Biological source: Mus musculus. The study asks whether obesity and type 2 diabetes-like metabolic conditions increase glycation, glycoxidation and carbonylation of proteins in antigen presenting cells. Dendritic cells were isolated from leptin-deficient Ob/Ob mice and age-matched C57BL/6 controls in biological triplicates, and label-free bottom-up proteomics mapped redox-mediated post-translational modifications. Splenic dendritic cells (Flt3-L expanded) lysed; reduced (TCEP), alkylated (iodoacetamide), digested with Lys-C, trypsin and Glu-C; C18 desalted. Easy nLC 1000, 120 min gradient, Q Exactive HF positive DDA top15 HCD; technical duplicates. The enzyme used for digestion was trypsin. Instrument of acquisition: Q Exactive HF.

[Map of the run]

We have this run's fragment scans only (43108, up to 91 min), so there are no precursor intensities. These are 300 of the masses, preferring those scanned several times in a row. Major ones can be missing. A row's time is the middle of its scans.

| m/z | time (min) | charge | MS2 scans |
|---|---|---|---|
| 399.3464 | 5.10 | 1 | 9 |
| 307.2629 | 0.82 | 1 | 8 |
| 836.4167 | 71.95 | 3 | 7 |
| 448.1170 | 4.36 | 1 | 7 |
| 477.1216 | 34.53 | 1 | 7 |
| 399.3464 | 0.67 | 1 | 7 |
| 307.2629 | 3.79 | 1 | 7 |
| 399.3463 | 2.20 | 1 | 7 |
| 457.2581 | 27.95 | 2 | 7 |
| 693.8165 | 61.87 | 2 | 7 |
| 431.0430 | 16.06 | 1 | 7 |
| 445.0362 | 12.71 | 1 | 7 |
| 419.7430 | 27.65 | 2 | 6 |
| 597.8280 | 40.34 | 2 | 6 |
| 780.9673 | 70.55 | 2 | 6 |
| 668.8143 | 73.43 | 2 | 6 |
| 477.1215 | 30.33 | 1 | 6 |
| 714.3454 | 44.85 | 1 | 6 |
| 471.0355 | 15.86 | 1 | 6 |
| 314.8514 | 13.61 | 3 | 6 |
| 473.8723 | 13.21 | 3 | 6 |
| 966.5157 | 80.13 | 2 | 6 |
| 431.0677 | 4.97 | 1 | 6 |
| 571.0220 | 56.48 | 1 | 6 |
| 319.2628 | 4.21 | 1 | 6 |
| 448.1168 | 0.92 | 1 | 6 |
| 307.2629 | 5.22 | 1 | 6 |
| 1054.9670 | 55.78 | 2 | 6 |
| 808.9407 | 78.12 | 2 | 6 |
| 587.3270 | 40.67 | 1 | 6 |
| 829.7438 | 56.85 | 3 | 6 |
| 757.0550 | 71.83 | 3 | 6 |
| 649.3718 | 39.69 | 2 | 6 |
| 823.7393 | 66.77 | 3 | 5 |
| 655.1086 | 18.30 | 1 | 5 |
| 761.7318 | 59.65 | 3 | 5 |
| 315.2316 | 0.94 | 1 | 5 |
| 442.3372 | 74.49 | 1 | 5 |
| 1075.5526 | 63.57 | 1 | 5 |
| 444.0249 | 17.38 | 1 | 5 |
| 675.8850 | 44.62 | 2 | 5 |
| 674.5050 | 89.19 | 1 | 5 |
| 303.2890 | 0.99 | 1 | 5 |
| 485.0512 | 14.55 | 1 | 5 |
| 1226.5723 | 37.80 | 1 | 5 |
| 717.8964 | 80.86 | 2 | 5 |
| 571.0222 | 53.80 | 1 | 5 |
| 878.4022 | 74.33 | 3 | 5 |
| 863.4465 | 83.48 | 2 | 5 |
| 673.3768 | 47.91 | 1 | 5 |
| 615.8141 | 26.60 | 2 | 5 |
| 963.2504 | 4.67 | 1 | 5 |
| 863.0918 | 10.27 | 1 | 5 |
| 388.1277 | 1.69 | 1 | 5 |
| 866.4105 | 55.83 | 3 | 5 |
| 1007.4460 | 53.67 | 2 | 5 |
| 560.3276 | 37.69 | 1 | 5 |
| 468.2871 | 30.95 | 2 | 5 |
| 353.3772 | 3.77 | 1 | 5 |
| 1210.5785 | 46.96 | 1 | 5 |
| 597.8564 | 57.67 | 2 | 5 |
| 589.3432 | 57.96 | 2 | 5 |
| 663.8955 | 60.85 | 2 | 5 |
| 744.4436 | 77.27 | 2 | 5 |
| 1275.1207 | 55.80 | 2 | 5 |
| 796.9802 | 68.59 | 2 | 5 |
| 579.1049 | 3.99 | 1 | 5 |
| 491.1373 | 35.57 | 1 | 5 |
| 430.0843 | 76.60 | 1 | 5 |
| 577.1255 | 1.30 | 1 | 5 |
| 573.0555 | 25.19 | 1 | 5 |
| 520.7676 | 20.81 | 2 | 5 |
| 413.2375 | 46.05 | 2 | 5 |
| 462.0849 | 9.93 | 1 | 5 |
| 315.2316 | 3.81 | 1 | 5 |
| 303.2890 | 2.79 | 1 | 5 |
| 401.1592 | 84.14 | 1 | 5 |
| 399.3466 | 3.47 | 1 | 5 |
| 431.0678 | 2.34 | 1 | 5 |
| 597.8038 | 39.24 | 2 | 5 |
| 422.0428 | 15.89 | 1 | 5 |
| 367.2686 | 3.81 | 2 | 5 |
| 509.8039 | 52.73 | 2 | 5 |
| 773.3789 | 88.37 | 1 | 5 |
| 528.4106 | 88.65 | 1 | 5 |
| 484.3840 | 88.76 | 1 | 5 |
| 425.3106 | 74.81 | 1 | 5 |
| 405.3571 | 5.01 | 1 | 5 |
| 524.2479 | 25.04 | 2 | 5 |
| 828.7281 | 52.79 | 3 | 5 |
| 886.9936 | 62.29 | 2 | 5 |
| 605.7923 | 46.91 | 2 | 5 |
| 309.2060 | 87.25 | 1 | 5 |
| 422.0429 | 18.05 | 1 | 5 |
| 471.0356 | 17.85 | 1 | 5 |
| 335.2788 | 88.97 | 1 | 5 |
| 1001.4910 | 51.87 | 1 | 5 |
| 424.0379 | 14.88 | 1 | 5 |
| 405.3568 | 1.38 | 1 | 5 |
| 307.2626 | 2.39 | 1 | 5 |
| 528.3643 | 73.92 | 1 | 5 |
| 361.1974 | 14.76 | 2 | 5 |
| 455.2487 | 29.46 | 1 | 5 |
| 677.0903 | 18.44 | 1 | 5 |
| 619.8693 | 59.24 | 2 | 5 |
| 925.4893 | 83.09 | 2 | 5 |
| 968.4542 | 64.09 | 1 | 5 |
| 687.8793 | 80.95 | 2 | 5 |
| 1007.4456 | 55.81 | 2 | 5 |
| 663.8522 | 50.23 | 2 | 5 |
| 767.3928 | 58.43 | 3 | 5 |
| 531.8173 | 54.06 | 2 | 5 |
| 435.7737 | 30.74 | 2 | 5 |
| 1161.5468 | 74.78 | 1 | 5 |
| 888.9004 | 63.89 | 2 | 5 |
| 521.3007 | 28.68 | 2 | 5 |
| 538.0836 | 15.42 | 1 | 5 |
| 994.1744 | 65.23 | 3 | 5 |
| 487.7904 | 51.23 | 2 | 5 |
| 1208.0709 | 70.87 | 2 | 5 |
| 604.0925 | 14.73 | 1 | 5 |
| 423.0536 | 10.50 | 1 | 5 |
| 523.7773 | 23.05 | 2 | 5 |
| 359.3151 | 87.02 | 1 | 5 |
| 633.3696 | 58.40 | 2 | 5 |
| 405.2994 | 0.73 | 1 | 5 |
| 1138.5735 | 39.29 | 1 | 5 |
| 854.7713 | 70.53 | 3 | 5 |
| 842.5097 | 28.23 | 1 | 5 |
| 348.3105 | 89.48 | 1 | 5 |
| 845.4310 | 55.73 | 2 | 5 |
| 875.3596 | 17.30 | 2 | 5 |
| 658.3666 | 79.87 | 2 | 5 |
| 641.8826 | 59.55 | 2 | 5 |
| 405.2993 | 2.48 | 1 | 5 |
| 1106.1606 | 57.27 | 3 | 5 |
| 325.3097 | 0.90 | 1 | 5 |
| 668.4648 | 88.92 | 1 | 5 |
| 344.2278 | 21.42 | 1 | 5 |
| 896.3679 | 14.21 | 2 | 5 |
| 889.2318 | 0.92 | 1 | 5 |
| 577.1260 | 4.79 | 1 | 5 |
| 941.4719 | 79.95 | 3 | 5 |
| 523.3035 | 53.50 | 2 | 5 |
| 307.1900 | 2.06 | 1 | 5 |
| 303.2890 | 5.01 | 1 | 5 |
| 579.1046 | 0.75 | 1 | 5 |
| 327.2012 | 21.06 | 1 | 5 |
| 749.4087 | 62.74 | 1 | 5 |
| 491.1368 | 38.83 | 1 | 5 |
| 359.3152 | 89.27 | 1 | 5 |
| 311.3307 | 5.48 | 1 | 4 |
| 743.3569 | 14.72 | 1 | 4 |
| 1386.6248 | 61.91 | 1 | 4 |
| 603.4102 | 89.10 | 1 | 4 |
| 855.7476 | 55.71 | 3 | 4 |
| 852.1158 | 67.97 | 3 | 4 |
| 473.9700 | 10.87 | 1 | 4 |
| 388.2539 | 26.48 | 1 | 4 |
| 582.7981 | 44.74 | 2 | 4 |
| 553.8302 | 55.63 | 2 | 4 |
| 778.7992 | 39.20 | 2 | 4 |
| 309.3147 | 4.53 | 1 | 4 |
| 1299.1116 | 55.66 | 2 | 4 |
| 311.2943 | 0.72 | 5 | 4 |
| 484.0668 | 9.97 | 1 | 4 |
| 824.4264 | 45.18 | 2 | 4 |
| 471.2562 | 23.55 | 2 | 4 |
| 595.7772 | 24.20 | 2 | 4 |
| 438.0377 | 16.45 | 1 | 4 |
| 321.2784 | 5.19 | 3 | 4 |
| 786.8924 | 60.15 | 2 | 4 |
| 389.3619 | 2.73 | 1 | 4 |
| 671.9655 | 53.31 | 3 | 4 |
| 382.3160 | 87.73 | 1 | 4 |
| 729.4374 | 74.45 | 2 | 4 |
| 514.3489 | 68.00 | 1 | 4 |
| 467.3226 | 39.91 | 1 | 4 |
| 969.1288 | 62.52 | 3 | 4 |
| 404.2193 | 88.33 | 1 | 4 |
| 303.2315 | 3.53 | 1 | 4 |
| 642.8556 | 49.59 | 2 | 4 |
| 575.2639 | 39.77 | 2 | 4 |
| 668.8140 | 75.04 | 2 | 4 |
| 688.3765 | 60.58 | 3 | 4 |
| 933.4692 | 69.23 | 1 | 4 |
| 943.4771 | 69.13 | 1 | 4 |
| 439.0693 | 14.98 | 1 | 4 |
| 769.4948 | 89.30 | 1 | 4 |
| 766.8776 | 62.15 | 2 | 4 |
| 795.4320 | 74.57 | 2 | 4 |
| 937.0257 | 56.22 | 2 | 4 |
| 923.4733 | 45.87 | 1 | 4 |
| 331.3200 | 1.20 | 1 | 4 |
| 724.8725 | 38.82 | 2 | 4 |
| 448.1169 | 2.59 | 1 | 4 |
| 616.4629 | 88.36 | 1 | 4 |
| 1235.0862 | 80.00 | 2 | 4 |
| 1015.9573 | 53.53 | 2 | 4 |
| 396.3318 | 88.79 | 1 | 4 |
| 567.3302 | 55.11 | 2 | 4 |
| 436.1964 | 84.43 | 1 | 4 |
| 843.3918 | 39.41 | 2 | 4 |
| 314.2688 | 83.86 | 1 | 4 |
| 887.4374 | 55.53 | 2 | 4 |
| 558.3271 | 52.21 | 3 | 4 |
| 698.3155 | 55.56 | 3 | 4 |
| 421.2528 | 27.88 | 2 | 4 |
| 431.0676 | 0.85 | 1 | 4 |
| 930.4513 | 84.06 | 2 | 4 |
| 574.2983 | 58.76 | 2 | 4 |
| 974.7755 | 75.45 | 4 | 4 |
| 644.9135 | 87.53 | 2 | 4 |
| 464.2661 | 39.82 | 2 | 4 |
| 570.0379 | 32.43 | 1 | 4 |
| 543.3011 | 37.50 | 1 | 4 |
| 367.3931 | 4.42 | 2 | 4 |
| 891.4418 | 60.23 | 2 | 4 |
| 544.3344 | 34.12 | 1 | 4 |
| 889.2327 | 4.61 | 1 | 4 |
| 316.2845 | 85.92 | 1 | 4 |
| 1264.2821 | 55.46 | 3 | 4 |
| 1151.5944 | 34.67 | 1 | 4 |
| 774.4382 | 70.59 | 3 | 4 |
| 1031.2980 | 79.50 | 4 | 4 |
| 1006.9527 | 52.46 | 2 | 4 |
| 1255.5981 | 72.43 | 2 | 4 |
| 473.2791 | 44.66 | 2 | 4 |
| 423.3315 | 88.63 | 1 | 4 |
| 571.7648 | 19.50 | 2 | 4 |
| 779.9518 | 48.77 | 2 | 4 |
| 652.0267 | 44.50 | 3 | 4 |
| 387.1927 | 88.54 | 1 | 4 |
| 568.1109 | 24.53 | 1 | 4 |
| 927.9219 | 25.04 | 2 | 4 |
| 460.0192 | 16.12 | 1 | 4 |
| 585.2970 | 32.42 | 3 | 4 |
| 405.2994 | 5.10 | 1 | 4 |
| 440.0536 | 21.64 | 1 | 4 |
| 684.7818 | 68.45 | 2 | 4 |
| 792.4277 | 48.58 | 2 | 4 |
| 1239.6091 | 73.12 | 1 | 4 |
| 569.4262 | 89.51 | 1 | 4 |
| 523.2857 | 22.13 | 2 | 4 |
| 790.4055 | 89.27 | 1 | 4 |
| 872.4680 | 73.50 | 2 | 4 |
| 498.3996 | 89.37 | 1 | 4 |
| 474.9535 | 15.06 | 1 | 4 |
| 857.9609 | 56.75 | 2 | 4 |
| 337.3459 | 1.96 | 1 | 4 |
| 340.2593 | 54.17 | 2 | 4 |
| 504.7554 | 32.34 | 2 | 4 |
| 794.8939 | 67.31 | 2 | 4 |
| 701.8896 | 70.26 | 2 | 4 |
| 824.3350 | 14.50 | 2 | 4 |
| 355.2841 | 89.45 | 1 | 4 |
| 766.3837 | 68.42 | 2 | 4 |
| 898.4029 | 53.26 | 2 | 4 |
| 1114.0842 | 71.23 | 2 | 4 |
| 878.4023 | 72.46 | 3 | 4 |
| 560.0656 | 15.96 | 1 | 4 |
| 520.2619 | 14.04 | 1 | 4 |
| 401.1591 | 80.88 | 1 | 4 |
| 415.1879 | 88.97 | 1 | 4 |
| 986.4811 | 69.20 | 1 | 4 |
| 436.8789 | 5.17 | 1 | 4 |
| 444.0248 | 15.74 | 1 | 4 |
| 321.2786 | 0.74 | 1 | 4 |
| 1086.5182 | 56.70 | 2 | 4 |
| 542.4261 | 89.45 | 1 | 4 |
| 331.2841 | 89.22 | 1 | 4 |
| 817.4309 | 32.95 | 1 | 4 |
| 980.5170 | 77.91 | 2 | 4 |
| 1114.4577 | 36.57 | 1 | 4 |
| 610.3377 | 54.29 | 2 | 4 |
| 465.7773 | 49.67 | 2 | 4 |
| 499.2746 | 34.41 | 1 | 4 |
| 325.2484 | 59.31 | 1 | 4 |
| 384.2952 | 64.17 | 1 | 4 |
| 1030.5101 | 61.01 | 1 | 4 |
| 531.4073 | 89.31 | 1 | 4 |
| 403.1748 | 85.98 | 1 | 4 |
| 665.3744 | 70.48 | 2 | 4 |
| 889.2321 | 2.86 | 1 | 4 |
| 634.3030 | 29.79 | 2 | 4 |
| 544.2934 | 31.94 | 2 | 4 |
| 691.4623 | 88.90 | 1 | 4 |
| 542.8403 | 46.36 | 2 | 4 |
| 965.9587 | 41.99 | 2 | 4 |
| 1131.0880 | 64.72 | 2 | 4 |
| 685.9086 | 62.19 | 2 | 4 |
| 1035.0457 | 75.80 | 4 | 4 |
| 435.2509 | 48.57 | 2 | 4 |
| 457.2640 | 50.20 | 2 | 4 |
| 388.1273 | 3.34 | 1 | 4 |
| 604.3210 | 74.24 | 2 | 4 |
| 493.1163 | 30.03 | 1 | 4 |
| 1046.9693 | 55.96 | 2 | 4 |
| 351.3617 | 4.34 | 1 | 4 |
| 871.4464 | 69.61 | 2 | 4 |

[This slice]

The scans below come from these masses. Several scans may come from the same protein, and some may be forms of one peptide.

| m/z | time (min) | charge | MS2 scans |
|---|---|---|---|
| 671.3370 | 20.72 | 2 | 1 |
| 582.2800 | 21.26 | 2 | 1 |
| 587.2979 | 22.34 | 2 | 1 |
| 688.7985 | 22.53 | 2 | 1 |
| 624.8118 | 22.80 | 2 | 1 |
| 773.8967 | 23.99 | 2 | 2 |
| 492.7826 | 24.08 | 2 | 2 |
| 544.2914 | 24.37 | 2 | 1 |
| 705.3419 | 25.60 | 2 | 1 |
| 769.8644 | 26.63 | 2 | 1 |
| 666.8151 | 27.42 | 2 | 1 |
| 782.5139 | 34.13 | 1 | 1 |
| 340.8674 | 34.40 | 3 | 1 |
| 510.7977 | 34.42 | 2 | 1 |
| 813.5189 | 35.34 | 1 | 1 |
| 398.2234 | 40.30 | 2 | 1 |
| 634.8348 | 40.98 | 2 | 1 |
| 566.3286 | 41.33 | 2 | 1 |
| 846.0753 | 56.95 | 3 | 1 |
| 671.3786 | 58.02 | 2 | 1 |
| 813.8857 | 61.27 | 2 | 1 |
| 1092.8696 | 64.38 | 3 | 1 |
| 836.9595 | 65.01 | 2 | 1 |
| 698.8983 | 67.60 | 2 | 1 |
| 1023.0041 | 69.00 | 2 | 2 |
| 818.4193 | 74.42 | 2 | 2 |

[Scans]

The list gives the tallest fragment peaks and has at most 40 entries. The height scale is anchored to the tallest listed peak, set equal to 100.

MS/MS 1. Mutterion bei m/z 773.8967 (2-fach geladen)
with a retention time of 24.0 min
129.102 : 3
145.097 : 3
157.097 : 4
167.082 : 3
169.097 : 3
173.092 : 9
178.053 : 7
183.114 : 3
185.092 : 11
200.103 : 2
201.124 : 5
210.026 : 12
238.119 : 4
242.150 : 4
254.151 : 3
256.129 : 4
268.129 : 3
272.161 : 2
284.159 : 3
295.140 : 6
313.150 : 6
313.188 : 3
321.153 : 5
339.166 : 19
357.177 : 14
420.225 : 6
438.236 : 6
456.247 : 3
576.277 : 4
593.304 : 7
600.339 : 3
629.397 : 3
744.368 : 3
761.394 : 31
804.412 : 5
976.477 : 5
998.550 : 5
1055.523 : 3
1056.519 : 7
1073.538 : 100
Ranked matches:
#1 ATTTVPSQPAPAYSR (very likely, 90%)
From: Nuclear antigen Sp100 (Sp100, Q8C405)
Identified fragments:
145.10  a2
157.10  internal PS-CO
167.08  internal PS-H2O
169.10  internal PA
173.09  b2
183.11  internal TV-H2O
185.09  internal PS
201.12  internal TV
256.13  b3-H2O
284.16  internal VPS
295.14  internal PSQ-H2O
313.15  internal PSQ
357.18  b4-H2O
456.25  b5-H2O
576.28  y5-NH3
593.30  y5
744.37  y7-NH3
761.39  y7
976.48  y9
1055.52  y10-H2O
1056.52  y10-NH3
1073.54  y10

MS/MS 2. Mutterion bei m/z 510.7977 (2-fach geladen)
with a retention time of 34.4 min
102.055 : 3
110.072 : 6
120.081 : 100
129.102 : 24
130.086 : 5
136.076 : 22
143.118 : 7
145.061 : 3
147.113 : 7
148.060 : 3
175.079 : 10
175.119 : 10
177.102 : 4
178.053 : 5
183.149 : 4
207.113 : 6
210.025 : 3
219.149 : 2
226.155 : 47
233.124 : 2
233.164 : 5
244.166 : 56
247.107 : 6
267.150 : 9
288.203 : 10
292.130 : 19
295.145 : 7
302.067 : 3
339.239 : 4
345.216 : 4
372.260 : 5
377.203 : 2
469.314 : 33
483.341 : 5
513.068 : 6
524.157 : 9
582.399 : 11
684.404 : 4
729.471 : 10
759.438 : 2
Ranked matches:
#1 SGFFIPKPK (near certain, 99%)
From: Nuclear antigen Sp100 (Sp100, Q8C405)
Identified fragments:
120.08  imm. F
129.10  y1-H2O
130.09  y1-NH3
145.06  b2
147.11  y1
226.16  y2-H2O
244.17  y2
267.15  internal FF-CO
292.13  b3
295.15  internal FF
339.24  internal IPK
372.26  y3
469.31  y4
582.40  y5
729.47  y6

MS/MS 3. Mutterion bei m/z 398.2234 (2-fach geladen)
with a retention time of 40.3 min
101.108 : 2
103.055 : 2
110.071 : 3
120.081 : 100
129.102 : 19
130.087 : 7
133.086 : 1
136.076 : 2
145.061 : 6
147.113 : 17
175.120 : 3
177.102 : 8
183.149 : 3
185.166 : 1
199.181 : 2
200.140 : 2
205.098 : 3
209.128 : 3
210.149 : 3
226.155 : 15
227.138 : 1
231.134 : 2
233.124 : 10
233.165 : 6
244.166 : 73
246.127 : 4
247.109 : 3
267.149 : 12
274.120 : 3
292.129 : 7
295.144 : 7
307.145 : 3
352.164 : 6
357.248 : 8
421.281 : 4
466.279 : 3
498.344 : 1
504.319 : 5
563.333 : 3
Compared with scan 2, the neutral mass is about 225.15 Da lighter. The peaks in common include that scan's b2, b3, y1 and y2. Moved by the same mass: scan 2's y5 to 357.25 (y3 here), y6 to 504.32 (y4 here).
Ranked matches:
#1 SGFFIPK (near certain, 98%)
From: Nuclear antigen Sp100 (Sp100, Q8C405)
Identified fragments:
101.11  imm. K
120.08  imm. F
129.10  y1-H2O
130.09  y1-NH3
145.06  b2
147.11  y1
177.10  internal GF-CO
205.10  internal GF
226.16  y2-H2O
227.14  y2-NH3
244.17  y2
267.15  internal FF-CO
274.12  b3-H2O
292.13  b3
295.14  internal FF
352.16  internal GFF
357.25  y3
504.32  y4

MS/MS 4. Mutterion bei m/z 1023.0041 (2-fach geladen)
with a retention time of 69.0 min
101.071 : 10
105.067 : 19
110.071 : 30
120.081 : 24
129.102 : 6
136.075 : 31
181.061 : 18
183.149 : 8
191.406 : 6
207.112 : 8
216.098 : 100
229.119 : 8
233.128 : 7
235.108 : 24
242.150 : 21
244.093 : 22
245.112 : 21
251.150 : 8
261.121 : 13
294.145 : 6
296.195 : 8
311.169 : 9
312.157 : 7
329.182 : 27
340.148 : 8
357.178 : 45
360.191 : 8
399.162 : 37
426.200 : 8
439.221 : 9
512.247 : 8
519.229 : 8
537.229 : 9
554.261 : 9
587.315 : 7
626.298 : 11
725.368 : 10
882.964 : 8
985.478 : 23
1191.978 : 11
Ranked matches:
#1 SQLQDLVEFPYVNLHNE (very likely, 90%)
From: Nuclear pore complex protein Nup160 (Nup160, Q9Z0W3)
Identified fragments:
101.07  imm. Q
110.07  imm. H
120.08  imm. F
136.08  imm. Y
216.10  b2
229.12  internal DL
242.15  internal QL
244.09  y2-H2O
251.15  internal LH
311.17  b3-H2O
312.16  b3-NH3
329.18  b3
357.18  internal LQD
360.19  internal PYV
399.16  y3
512.25  y4
554.26  b5-H2O
626.30  y5
725.37  y6
985.48  y8

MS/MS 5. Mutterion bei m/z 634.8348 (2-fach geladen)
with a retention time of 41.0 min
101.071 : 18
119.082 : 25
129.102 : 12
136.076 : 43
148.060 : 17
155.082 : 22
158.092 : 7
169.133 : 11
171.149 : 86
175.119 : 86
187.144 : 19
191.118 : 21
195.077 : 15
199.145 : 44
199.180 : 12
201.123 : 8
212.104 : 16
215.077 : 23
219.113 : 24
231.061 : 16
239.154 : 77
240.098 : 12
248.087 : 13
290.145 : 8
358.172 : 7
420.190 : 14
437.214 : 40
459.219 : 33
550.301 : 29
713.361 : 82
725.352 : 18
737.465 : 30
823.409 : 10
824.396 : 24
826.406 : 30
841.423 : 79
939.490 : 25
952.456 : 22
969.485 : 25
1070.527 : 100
Ranked matches:
#1 VVTQQYLFDR (near certain, 99%)
From: Nardilysin (Nrdc, Q8BHG1)
Identified fragments:
101.07  imm. Q
136.08  imm. Y
158.09  y1-NH3
171.15  a2
175.12  y1
199.15  b2
201.12  internal VT
290.15  y2
358.17  internal TQQ
420.19  y3-NH3
437.21  y3
550.30  y4
713.36  y5
823.41  y6-H2O
824.40  y6-NH3
841.42  y6
952.46  y7-NH3
969.49  y7
1070.53  y8

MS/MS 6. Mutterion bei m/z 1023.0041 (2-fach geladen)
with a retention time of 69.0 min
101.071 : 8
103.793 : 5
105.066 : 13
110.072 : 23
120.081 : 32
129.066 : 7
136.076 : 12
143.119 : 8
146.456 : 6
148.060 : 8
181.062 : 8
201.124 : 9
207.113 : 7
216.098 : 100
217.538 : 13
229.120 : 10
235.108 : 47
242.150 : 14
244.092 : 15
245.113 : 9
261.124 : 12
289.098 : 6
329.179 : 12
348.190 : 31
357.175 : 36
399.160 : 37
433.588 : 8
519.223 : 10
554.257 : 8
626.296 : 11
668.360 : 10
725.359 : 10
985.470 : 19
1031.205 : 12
Same precursor as scan 4 and at about the same time. The peaks in common include scan 4's b2, b3, y3, y5, y6 and y8.
Ranked matches:
#1 SQLQDLVEFPYVNLHNE (very likely, 85%)
From: Nuclear pore complex protein Nup160 (Nup160, Q9Z0W3)
Identified fragments:
101.07  imm. Q
110.07  imm. H
120.08  imm. F
136.08  imm. Y
148.06  y1
201.12  internal DL-CO
216.10  b2
229.12  internal DL
242.15  internal QL
244.09  y2-H2O
261.12  internal PY
329.18  b3
357.18  internal LQD
399.16  y3
554.26  b5-H2O
626.30  y5
725.36  y6
985.47  y8

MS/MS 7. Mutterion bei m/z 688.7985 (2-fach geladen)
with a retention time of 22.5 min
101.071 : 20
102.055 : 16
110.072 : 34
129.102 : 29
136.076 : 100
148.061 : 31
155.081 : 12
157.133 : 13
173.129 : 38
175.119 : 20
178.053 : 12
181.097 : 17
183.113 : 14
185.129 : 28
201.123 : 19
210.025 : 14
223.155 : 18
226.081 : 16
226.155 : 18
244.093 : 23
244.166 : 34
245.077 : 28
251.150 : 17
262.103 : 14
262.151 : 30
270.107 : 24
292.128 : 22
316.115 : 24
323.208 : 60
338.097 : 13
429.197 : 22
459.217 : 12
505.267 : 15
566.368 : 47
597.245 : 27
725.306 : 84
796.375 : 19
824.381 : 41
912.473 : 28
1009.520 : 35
Ranked matches:
#1 HIDC(cam)AQVYQNE (near certain, 99%)
From: Aldo-keto reductase family 1 member B1 (Akr1b1, P45376)
Identified fragments:
101.07  imm. Q
102.06  imm. E
110.07  imm. H
136.08  imm. Y
148.06  y1
223.16  a2
244.09  y2-H2O
245.08  y2-NH3
251.15  b2
262.10  y2
597.25  b5
725.31  b6
796.38  a7
824.38  b7

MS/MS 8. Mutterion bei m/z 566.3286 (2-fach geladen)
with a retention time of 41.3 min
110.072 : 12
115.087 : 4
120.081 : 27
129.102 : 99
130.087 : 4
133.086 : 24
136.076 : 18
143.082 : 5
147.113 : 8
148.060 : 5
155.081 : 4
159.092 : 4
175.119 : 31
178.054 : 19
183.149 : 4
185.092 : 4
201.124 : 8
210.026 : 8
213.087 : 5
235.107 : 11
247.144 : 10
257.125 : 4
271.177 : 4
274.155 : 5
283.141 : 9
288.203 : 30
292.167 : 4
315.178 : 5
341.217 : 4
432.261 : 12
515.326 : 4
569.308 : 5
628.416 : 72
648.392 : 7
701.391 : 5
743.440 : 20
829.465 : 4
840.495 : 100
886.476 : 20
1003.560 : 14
Ranked matches:
#1 KYPDLNLIR (near certain, 99%)
From: Nuclear antigen Sp100 (Sp100, Q8C405) (or a close relative)
Identified fragments:
136.08  imm. Y
175.12  y1
185.09  internal PD-CO
213.09  internal PD
271.18  y2-NH3
274.16  b2-H2O
288.20  y2
292.17  b2
341.22  internal LNL
515.33  y4
628.42  y5
743.44  y6
840.50  y7
1003.56  y8

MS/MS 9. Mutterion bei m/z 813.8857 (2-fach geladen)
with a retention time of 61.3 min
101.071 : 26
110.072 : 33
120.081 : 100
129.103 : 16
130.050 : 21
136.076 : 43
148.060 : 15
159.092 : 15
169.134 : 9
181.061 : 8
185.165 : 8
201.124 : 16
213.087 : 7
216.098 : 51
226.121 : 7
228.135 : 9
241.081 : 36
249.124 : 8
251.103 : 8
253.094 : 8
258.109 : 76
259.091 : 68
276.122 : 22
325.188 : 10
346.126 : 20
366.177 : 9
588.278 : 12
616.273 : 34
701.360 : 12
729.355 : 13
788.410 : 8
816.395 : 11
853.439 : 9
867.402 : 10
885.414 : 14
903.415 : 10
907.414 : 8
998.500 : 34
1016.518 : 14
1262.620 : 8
Ranked matches:
#1 YSLDHISSLFTSQE (near certain, 99%)
From: Nuclear pore complex protein Nup160 (Nup160, Q9Z0W3)
Identified fragments:
101.07  imm. Q
110.07  imm. H
120.08  imm. F
130.05  y1-H2O
136.08  imm. Y
148.06  y1
201.12  internal SL
216.10  internal SQ
249.12  internal FT
251.10  b2
253.09  internal DH
258.11  y2-H2O
259.09  y2-NH3
276.12  y2
346.13  y3-NH3
366.18  internal LDH
588.28  a5
616.27  b5
701.36  a6
729.36  b6
816.40  b7
885.41  b8-H2O
903.42  b8
998.50  b9-H2O
1016.52  b9

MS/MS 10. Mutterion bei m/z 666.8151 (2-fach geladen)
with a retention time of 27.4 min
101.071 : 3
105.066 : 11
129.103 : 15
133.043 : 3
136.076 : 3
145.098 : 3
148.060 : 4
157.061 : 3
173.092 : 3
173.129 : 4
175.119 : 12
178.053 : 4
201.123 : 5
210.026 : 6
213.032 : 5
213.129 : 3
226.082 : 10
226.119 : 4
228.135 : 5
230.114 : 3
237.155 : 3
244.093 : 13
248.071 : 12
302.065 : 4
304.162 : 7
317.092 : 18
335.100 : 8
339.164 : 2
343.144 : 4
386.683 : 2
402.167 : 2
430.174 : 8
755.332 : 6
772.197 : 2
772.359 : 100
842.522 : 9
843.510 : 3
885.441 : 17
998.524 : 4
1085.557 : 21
Ranked matches:
#1 SC(cam)SLLPQNEER (near certain, 99%)
From: Nuclear antigen Sp100 (Sp100, Q8C405)
Identified fragments:
101.07  imm. Q
133.04  imm. C(cam)
173.13  internal SL-CO
175.12  y1
201.12  internal SL
226.08  internal NE-H2O
226.12  internal PQ
244.09  internal NE
248.07  b2
304.16  y2
317.09  b3-H2O
335.10  b3
386.68  y6^2
430.17  b4-H2O
755.33  y6-NH3
772.36  y6
885.44  y7
998.52  y8
1085.56  y9

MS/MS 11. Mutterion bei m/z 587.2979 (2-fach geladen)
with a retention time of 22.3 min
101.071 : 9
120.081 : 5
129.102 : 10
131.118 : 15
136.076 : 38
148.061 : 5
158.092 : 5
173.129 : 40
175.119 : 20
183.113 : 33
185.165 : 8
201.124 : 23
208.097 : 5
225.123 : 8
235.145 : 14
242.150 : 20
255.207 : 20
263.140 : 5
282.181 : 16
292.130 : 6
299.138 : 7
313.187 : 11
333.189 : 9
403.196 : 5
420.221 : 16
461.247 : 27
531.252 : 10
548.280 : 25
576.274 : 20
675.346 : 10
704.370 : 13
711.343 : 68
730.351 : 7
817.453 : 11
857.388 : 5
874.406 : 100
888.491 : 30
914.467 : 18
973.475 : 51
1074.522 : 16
Ranked matches:
#1 VTVYYQSGTR (near certain, 99%)
From: Nardilysin (Nrdc, Q8BHG1)
Identified fragments:
101.07  imm. Q
136.08  imm. Y
158.09  y1-NH3
173.13  a2
175.12  y1
183.11  b2-H2O
201.12  b2
235.15  internal VY-CO
263.14  internal VY
282.18  b3-H2O
292.13  internal YQ
333.19  y3
403.20  y4-NH3
420.22  y4
531.25  y5-NH3
548.28  y5
711.34  y6
857.39  y7-NH3
874.41  y7
973.48  y8
1074.52  y9

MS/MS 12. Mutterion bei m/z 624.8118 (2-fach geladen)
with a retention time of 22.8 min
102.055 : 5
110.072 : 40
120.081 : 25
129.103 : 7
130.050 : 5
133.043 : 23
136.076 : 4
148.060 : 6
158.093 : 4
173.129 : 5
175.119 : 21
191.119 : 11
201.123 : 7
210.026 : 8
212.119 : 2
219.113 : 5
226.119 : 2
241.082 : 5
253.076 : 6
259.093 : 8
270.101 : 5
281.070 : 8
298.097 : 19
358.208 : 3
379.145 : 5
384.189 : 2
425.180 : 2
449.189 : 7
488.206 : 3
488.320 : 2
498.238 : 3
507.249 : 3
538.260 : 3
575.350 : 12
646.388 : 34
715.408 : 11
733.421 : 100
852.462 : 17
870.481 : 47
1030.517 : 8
Ranked matches:
#1 FAC(cam)HSASLTVR (near certain, 99%)
From: Non-POU domain-containing octamer-binding protein (Nono, Q99K48)
Identified fragments:
110.07  imm. H
120.08  imm. F
133.04  imm. C(cam)
158.09  y1-NH3
173.13  internal SL-CO
175.12  y1
191.12  a2
201.12  internal SL
219.11  b2
270.10  internal C(cam)H-CO
298.10  internal C(cam)H
358.21  y3-NH3
379.15  b3
488.32  y4
507.25  y9-NH3^2
575.35  y5
646.39  y6
715.41  y7-H2O
733.42  y7
852.46  y8-H2O
870.48  y8
1030.52  y9

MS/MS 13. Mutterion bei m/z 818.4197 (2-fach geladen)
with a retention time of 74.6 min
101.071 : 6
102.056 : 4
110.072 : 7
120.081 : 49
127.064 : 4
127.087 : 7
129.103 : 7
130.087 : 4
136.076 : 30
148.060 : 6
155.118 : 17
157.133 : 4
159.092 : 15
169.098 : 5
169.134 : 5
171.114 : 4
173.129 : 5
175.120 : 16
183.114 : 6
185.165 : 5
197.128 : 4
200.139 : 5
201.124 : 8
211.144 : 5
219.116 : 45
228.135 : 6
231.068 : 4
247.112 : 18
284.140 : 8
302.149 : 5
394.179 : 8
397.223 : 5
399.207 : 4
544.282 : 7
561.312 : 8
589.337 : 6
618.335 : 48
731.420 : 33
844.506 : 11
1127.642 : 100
Ranked matches:
#1 M(ox)VFDPWLIGPAFAR (near certain, 99%)
From: Cytidine monophosphate-N-acetylneuraminic acid hydroxylase (Cmah, Q61419)
Identified fragments:
120.08  imm. F
159.09  imm. W
169.10  internal PA
171.11  internal IG
175.12  y1
183.11  b2-CH4SO
219.12  a2
247.11  b2
284.14  internal PW
394.18  b3
397.22  internal PWL
544.28  y5-NH3
561.31  y5
618.34  y6
731.42  y7
844.51  y8
1127.64  y10

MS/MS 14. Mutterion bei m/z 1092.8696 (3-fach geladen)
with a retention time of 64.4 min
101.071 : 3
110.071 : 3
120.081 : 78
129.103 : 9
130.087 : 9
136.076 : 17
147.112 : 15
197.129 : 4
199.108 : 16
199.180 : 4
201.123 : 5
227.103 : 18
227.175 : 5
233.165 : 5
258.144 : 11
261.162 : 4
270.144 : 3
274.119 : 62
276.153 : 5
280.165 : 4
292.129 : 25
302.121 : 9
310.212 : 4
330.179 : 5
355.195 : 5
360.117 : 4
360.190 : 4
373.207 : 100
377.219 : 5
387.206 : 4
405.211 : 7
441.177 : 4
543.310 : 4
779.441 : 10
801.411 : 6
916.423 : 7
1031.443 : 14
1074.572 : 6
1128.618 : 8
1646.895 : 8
Ranked matches:
#1 GSFLLTTFPRPVTVEPM(ox)DQLDDEEGLPEK (very likely, 90%)
From: Non-POU domain-containing octamer-binding protein (Nono, Q99K48)
Identified fragments:
101.07  imm. Q
120.08  imm. F
129.10  y1-H2O
130.09  y1-NH3
147.11  y1
197.13  internal PV
199.11  internal EP-CO
199.18  internal LL-CO
201.12  internal VT
227.10  internal EP
227.18  internal LL
258.14  y2-H2O
274.12  b3-H2O
276.15  y2
292.13  b3
355.20  y3-H2O
373.21  y3
377.22  a4
387.21  b4-H2O
405.21  b4
543.31  y5
801.41  y7
916.42  y8
1031.44  y9

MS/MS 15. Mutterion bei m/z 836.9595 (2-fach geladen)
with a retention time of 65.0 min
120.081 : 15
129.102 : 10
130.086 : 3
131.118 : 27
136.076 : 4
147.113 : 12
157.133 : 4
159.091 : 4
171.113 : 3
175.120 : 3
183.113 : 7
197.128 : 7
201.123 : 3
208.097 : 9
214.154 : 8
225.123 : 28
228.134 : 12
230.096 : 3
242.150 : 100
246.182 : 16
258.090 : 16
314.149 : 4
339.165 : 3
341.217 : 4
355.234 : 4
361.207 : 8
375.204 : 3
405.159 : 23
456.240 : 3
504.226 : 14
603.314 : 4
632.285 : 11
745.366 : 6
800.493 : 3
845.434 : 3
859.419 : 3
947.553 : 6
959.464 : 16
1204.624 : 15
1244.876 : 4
Ranked matches:
#1 LQINPC(cam)FVQLVDVK (near certain, 99%)
From: Nuclear antigen Sp100 (Sp100, Q8C405)
Identified fragments:
120.08  imm. F
129.10  y1-H2O
130.09  y1-NH3
147.11  y1
214.15  a2
225.12  b2-NH3
228.13  internal IN
230.10  internal PC(cam)-CO
242.15  b2
246.18  y2
258.09  internal PC(cam)
341.22  internal VQL
355.23  b3
361.21  y3
375.20  internal FVQ
405.16  internal PC(cam)F
504.23  internal PC(cam)FV
632.29  internal PC(cam)FVQ
745.37  internal PC(cam)FVQL
800.49  y7
947.55  y8
1204.62  y10

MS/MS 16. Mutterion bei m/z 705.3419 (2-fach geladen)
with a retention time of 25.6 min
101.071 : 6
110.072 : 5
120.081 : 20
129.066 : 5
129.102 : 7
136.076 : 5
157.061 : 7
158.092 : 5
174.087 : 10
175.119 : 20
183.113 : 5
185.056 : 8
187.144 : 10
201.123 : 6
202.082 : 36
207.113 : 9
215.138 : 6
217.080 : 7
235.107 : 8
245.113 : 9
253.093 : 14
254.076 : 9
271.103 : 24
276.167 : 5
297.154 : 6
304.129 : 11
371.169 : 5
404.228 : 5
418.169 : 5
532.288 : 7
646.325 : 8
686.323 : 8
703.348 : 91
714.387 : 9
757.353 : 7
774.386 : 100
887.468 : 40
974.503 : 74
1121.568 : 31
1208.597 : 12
Ranked matches:
#1 NSSFSLAGNQQTR (near certain, 99%)
From: Nuclear antigen Sp100 (Sp100, Q8C405)
Identified fragments:
101.07  imm. Q
120.08  imm. F
129.07  internal AG
158.09  y1-NH3
174.09  a2
175.12  y1
183.11  internal SL-H2O
185.06  b2-NH3
201.12  internal SL
202.08  b2
207.11  internal SF-CO
235.11  internal SF
271.10  b3-H2O
276.17  y2
371.17  internal NQQ
404.23  y3
418.17  b4-H2O
532.29  y4
646.33  y5
686.32  y6-NH3
703.35  y6
757.35  y7-NH3
774.39  y7
887.47  y8
974.50  y9
1121.57  y10
1208.60  y11

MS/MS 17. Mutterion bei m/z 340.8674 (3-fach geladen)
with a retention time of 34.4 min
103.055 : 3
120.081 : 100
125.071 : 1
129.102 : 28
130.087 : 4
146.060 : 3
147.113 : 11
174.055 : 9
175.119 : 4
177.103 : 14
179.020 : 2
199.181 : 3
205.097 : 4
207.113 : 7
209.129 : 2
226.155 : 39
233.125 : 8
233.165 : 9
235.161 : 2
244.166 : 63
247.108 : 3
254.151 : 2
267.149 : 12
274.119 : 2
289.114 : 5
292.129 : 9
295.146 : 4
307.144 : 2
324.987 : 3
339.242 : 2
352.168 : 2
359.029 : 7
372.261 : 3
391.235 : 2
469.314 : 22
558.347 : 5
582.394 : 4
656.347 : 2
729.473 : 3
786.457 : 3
Same neutral mass as scan 2, at another charge and at about the same time. The peaks in common include that scan's b3, y1, y2, y3, y4, y5 and y6.
Ranked matches:
#1 SGFFIPKPK (near certain, 99%)
From: Nuclear antigen Sp100 (Sp100, Q8C405)
Identified fragments:
120.08  imm. F
129.10  y1-H2O
130.09  y1-NH3
147.11  y1
177.10  internal GF-CO
205.10  internal GF
226.16  y2-H2O
235.16  y4^2
244.17  y2
267.15  internal FF-CO
274.12  b3-H2O
292.13  b3
295.15  internal FF
339.24  internal IPK
352.17  internal GFF
372.26  y3
469.31  y4
582.39  y5
729.47  y6

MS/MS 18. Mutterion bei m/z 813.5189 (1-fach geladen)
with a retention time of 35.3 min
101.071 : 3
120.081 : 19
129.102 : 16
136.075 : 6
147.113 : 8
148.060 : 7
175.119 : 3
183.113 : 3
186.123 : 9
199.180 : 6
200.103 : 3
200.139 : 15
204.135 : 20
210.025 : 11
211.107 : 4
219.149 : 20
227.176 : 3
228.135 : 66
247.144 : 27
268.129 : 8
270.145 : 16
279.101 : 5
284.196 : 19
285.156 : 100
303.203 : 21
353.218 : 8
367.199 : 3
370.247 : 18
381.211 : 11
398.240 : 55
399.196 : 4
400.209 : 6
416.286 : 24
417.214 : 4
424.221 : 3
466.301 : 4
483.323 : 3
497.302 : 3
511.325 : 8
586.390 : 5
Ranked matches:
#1 NLGIIVGK (near certain, 99%)
From: Nuclear antigen Sp100 (Sp100, Q8C405)
Identified fragments:
129.10  y1-H2O
147.11  y1
186.12  y2-H2O
199.18  internal II-CO
200.14  a2
204.14  y2
227.18  internal II
228.14  b2
284.20  internal LGI
285.16  b3
303.20  y3
370.25  a4
381.21  b4-NH3
398.24  b4
416.29  y4
511.33  b5
586.39  y6

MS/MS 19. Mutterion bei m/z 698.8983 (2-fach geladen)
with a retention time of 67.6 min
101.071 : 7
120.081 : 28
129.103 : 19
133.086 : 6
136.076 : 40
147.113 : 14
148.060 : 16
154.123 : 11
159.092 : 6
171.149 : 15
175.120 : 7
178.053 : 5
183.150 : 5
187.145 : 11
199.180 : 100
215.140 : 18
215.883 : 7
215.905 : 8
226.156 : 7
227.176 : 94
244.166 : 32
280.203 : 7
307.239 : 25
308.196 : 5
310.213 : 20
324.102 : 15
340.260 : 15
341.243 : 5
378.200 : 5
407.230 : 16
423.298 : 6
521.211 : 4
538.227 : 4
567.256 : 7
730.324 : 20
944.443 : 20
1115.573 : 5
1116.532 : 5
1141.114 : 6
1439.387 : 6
Ranked matches:
#1 LLLLTIYC(cam)YPK (near certain, 99%)
From: Nuclear antigen Sp100 (Sp100, Q8C405)
Identified fragments:
129.10  y1-H2O
136.08  imm. Y
147.11  y1
187.15  internal LT-CO
199.18  a2
215.14  internal LT
226.16  y2-H2O
227.18  b2
244.17  y2
324.10  internal YC(cam)
340.26  b3
378.20  internal TIY
407.23  y3
567.26  y4
730.32  y5

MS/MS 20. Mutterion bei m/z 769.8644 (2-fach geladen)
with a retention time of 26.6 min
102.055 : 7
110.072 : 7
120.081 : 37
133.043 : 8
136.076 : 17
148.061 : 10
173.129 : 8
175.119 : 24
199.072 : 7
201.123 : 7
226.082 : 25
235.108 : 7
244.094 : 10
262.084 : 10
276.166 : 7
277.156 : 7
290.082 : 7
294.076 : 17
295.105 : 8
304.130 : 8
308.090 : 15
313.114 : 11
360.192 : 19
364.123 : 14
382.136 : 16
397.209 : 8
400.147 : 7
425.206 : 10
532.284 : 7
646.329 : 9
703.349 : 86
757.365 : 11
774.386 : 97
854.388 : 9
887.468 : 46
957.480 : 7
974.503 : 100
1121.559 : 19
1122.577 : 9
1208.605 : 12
Relative to scan 16, the neutral mass is about 129.05 Da heavier. Shared peaks include scan 16's y2, y4, y5, y6, y7, y8, y9 and y11.
Ranked matches:
#1 ENSSFSLAGNQQTR (near certain, 99%)
From: Nuclear antigen Sp100 (Sp100, Q8C405)
Identified fragments:
102.06  a1
120.08  imm. F
173.13  internal SL-CO
175.12  y1
201.12  internal SL
226.08  b2-H2O
235.11  internal SF
244.09  b2
276.17  y2
313.11  b3-H2O
400.15  b4-H2O
532.28  y4
646.33  y5
703.35  y6
757.37  y7-NH3
774.39  y7
887.47  y8
957.48  y9-NH3
974.50  y9
1208.61  y11

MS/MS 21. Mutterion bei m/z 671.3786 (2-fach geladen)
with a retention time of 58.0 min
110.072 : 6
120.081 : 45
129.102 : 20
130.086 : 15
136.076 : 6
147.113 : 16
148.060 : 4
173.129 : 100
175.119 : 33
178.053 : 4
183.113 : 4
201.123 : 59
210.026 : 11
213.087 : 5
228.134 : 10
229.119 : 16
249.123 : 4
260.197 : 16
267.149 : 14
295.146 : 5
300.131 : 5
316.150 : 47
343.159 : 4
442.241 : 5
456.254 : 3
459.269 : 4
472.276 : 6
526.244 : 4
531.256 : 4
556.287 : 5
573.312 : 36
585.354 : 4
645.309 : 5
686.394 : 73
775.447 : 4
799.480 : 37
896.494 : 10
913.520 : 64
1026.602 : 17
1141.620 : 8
Ranked matches:
#1 SLDLNLLNNAVR (near certain, 99%)
From: Nuclear pore complex protein Nup160 (Nup160, Q9Z0W3)
Identified fragments:
173.13  a2
175.12  y1
183.11  b2-H2O
201.12  b2
228.13  internal LN
229.12  internal LD
300.13  internal NNA
316.15  b3
343.16  internal DLN
442.24  y4-NH3
459.27  y4
526.24  b5-NH3
556.29  y5-NH3
573.31  y5
686.39  y6
799.48  y7
896.49  y8-NH3
913.52  y8
1026.60  y9
1141.62  y10

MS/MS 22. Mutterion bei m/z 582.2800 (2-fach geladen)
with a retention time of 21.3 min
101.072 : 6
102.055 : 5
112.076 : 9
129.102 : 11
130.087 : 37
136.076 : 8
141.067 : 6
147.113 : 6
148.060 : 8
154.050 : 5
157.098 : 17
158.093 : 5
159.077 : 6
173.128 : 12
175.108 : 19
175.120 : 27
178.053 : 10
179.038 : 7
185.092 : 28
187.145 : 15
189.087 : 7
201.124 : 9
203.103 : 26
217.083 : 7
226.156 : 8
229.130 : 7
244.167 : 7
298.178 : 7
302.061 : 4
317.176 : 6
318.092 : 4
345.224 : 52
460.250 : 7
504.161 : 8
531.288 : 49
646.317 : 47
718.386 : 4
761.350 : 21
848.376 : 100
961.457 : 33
Ranked matches:
#1 TTISDDADVAR (near certain, 99%)
From: Nuclear pore complex protein Nup160 (Nup160, Q9Z0W3)
Identified fragments:
158.09  y1-NH3
173.13  internal IS-CO
175.11  a2
175.12  y1
185.09  b2-H2O
201.12  internal IS
203.10  b2
229.13  y2-NH3
298.18  b3-H2O
318.09  internal SDD
345.22  y3
460.25  y4
531.29  y5
646.32  y6
761.35  y7
848.38  y8
961.46  y9

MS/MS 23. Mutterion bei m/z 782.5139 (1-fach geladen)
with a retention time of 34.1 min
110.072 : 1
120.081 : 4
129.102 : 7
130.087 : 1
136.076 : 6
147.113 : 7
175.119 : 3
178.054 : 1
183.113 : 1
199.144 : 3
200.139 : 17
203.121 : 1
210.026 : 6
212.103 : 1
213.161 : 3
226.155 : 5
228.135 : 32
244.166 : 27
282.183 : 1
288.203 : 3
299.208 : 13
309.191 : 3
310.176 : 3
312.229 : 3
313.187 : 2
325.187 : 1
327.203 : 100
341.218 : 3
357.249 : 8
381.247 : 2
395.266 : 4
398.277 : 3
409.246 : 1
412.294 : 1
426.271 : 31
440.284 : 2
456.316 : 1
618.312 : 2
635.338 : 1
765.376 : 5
Ranked matches:
#1 NLVVIPK (very likely, 95%)
From: Aldo-keto reductase family 1 member B1 (Akr1b1, P45376)
Identified fragments:
129.10  y1-H2O
147.11  y1
199.14  internal VV
200.14  a2
213.16  internal LV
226.16  y2-H2O
228.14  b2
244.17  y2
299.21  a3
312.23  internal LVV
327.20  b3
357.25  y3
398.28  a4
409.25  b4-NH3
426.27  b4
456.32  y4

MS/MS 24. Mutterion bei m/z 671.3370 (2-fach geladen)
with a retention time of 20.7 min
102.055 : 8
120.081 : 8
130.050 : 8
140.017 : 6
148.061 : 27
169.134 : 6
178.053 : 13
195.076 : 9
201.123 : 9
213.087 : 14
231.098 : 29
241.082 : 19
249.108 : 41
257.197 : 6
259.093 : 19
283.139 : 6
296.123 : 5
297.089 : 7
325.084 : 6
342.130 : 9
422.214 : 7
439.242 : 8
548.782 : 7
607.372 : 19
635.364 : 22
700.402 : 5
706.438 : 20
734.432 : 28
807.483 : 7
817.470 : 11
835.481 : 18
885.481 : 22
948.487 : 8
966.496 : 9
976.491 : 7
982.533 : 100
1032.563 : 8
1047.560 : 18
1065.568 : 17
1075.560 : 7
Ranked matches:
#1 EETPGQRPVVTE (near certain, 99%)
From: Serine/arginine repetitive matrix protein 2 (Srrm2, Q8BTI8)
Identified fragments:
102.06  a1
130.05  y1-H2O
148.06  y1
201.12  internal VT
231.10  a2
241.08  b2-H2O
249.11  y2
259.09  b2
283.14  internal PGQ
342.13  b3-H2O
439.24  internal PGQR
635.36  internal PGQRPV
700.40  y6
885.48  y8
976.49  b9-H2O
982.53  y9
1065.57  y10-H2O
1075.56  b10-H2O

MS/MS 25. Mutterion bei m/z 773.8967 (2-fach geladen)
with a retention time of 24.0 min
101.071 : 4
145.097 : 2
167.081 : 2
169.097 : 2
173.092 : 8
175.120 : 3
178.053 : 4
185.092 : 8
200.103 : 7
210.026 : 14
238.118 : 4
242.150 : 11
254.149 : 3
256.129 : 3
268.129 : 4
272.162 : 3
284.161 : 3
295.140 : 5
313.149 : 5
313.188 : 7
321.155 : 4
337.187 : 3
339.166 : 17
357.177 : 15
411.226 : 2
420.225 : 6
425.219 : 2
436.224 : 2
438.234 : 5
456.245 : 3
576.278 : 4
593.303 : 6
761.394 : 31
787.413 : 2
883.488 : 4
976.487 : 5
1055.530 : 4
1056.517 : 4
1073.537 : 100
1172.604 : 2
Same precursor as scan 1 and at about the same time. Shared peaks include scan 1's b2, y5, y7, y9 and y10.
Ranked matches:
#1 ATTTVPSQPAPAYSR (near certain, 99%)
From: Nuclear antigen Sp100 (Sp100, Q8C405)
Identified fragments:
101.07  imm. Q
145.10  a2
167.08  internal PS-H2O
169.10  internal PA
173.09  b2
175.12  y1
185.09  internal PS
256.13  b3-H2O
284.16  internal VPS
295.14  internal PSQ-H2O
313.15  internal PSQ
337.19  internal PAPA
357.18  b4-H2O
425.22  y3
436.22  y8-H2O^2
456.25  b5-H2O
576.28  y5-NH3
593.30  y5
761.39  y7
976.49  y9
1055.53  y10-H2O
1056.52  y10-NH3
1073.54  y10
1172.60  y11

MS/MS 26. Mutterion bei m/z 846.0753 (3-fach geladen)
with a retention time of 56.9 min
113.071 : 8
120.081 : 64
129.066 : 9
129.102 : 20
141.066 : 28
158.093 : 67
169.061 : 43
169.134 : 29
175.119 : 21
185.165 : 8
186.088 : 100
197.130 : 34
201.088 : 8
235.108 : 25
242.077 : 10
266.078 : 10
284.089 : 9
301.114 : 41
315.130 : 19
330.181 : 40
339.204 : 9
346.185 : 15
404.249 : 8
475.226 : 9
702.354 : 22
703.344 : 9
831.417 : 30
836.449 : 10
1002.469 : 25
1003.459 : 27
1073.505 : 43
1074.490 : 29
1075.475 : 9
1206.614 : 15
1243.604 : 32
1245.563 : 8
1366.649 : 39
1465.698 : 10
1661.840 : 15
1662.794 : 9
Ranked matches:
#1 NADFGGAELPVVC(cam)GNAQGFLDKEK (very likely, 90%)
From: Nuclear antigen Sp100 (Sp100, Q8C405)
Identified fragments:
120.08  imm. F
129.07  internal GA
129.10  y1-H2O
158.09  a2
169.06  b2-NH3
169.13  internal PV-CO
186.09  b2
197.13  internal PV
201.09  internal AE
284.09  b3-NH3
301.11  b3
315.13  internal GGAE
404.25  y3
831.42  y15^2
836.45  y7
1206.61  y11
1366.65  y12
1465.70  y13
1661.84  y15

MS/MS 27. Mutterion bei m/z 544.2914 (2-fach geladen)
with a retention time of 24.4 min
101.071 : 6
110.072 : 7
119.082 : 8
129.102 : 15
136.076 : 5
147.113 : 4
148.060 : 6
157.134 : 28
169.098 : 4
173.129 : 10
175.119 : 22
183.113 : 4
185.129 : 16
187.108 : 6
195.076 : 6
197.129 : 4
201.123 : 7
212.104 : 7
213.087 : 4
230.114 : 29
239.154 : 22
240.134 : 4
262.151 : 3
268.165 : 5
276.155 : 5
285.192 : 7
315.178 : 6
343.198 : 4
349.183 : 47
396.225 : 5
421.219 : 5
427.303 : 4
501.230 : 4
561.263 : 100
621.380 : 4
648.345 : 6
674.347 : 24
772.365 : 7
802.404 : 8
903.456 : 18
Ranked matches:
#1 ALTQIPDSSR (near certain, 99%)
From: Nuclear pore complex protein Nup160 (Nup160, Q9Z0W3)
Identified fragments:
101.07  imm. Q
157.13  a2
175.12  y1
185.13  b2
212.10  internal TQ-H2O
213.09  internal PD
230.11  internal TQ
262.15  y2
268.17  b3-H2O
343.20  internal LTQ
349.18  y3
396.23  b4-H2O
561.26  y5
674.35  y6
802.40  y7
903.46  y8

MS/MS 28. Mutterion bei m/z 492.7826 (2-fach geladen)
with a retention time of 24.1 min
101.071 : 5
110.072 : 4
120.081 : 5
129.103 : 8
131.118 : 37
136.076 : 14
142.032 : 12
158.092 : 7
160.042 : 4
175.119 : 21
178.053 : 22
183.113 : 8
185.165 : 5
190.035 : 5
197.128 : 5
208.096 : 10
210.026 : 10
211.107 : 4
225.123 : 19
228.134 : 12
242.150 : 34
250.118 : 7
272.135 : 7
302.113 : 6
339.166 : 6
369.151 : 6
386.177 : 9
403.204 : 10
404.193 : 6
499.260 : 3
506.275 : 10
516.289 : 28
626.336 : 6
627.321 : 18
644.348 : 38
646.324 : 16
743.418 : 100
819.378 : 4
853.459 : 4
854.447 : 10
Ranked matches:
#1 LQVQLNNR (near certain, 99%)
From: Nuclear antigen Sp100 (Sp100, Q8C405)
Identified fragments:
101.07  imm. Q
158.09  y1-NH3
175.12  y1
225.12  b2-NH3
228.13  internal QV
242.15  b2
272.14  y2-NH3
386.18  y3-NH3
403.20  y3
499.26  y4-NH3
516.29  y4
627.32  y5-NH3
644.35  y5
743.42  y6
854.45  y7-NH3

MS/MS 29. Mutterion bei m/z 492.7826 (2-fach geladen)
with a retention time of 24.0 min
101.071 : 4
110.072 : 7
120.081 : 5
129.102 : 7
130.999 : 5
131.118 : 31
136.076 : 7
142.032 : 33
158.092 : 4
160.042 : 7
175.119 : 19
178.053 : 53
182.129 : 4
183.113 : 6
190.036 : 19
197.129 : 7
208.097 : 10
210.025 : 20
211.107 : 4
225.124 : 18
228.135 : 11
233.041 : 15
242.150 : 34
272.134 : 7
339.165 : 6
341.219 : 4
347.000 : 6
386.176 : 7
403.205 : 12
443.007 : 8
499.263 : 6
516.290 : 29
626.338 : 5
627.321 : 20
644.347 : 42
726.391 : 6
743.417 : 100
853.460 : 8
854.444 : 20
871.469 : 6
The same precursor as scan 28 and at about the same time. The peaks in common include that scan's b2, y1, y3, y4, y5 and y6.
Ranked matches:
#1 LQVQLNNR (near certain, 99%)
From: Nuclear antigen Sp100 (Sp100, Q8C405)
Identified fragments:
101.07  imm. Q
158.09  y1-NH3
175.12  y1
225.12  b2-NH3
228.14  internal QV
242.15  b2
272.13  y2-NH3
341.22  b3
386.18  y3-NH3
403.21  y3
499.26  y4-NH3
516.29  y4
627.32  y5-NH3
644.35  y5
726.39  y6-NH3
743.42  y6
854.44  y7-NH3
871.47  y7

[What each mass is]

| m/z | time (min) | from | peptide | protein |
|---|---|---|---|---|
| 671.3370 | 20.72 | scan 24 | EETPGQRPVVTE | Srrm2 |
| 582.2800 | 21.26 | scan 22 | TTISDDADVAR | Nup160 |
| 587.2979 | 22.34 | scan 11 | VTVYYQSGTR | Nrdc |
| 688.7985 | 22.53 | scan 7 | HIDC(cam)AQVYQNE | Akr1b1 |
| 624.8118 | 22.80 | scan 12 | FAC(cam)HSASLTVR | Nono |
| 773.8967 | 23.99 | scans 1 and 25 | ATTTVPSQPAPAYSR | Sp100 |
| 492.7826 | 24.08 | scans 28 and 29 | LQVQLNNR | Sp100 |
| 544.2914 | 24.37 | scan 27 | ALTQIPDSSR | Nup160 |
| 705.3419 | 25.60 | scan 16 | NSSFSLAGNQQTR | Sp100 |
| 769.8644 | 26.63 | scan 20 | ENSSFSLAGNQQTR | Sp100 |
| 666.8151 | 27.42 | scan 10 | SC(cam)SLLPQNEER | Sp100 |
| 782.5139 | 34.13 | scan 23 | NLVVIPK | Akr1b1 |
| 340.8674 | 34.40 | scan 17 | SGFFIPKPK | Sp100 |
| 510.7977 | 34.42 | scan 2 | SGFFIPKPK | Sp100 |
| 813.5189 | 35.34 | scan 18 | NLGIIVGK | Sp100 |
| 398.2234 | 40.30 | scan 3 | SGFFIPK | Sp100 |
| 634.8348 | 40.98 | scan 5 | VVTQQYLFDR | Nrdc |
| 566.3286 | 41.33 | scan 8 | KYPDLNLIR | Sp100 (or a close relative) |
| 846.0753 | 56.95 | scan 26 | NADFGGAELPVVC(cam)GNAQGFLDKEK | Sp100 |
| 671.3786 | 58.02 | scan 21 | SLDLNLLNNAVR | Nup160 |
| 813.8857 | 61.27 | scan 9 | YSLDHISSLFTSQE | Nup160 |
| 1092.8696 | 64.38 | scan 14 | GSFLLTTFPRPVTVEPM(ox)DQLDDEEGLPEK | Nono |
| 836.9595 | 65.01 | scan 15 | LQINPC(cam)FVQLVDVK | Sp100 |
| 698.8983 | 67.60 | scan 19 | LLLLTIYC(cam)YPK | Sp100 |
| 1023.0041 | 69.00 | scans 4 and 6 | SQLQDLVEFPYVNLHNE | Nup160 |
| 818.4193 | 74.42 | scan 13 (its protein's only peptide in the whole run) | M(ox)VFDPWLIGPAFAR | Cmah (rests on one peptide) |

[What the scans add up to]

- Scans 1, 2, 3, 8, 10, 15, 16, 17, 18, 19, 20, 25, 26, 28 and 29: 12 peptides of Nuclear antigen Sp100 (Sp100, Q8C405). These scans cover residues 105-113, 199-206, 212-222, 230-243, 245-258, 286-300, 380-403, 482-501 and 555-562 of its 591 residues. 1 of the peptides could also come from a close relative.
- Scans 4, 6, 9, 21, 22 and 27: 5 peptides of Nuclear pore complex protein Nup160 (Nup160, Q9Z0W3). These scans cover residues 84-95, 347-360, 557-567, 986-995 and 1011-1027 of its 1402 residues.
- Scans 5 and 11: 2 peptides of Nardilysin (Nrdc, Q8BHG1). These scans cover residues 931-940 and 1054-1063 of its 1161 residues.
- Scans 7 and 23: 2 peptides of Aldo-keto reductase family 1 member B1 (Akr1b1, P45376). These scans cover residues 42-52 and 257-263 of its 316 residues.
- Scans 12 and 14: 2 peptides of Non-POU domain-containing octamer-binding protein (Nono, Q99K48). These scans cover residues 145-155 and 213-241 of its 473 residues.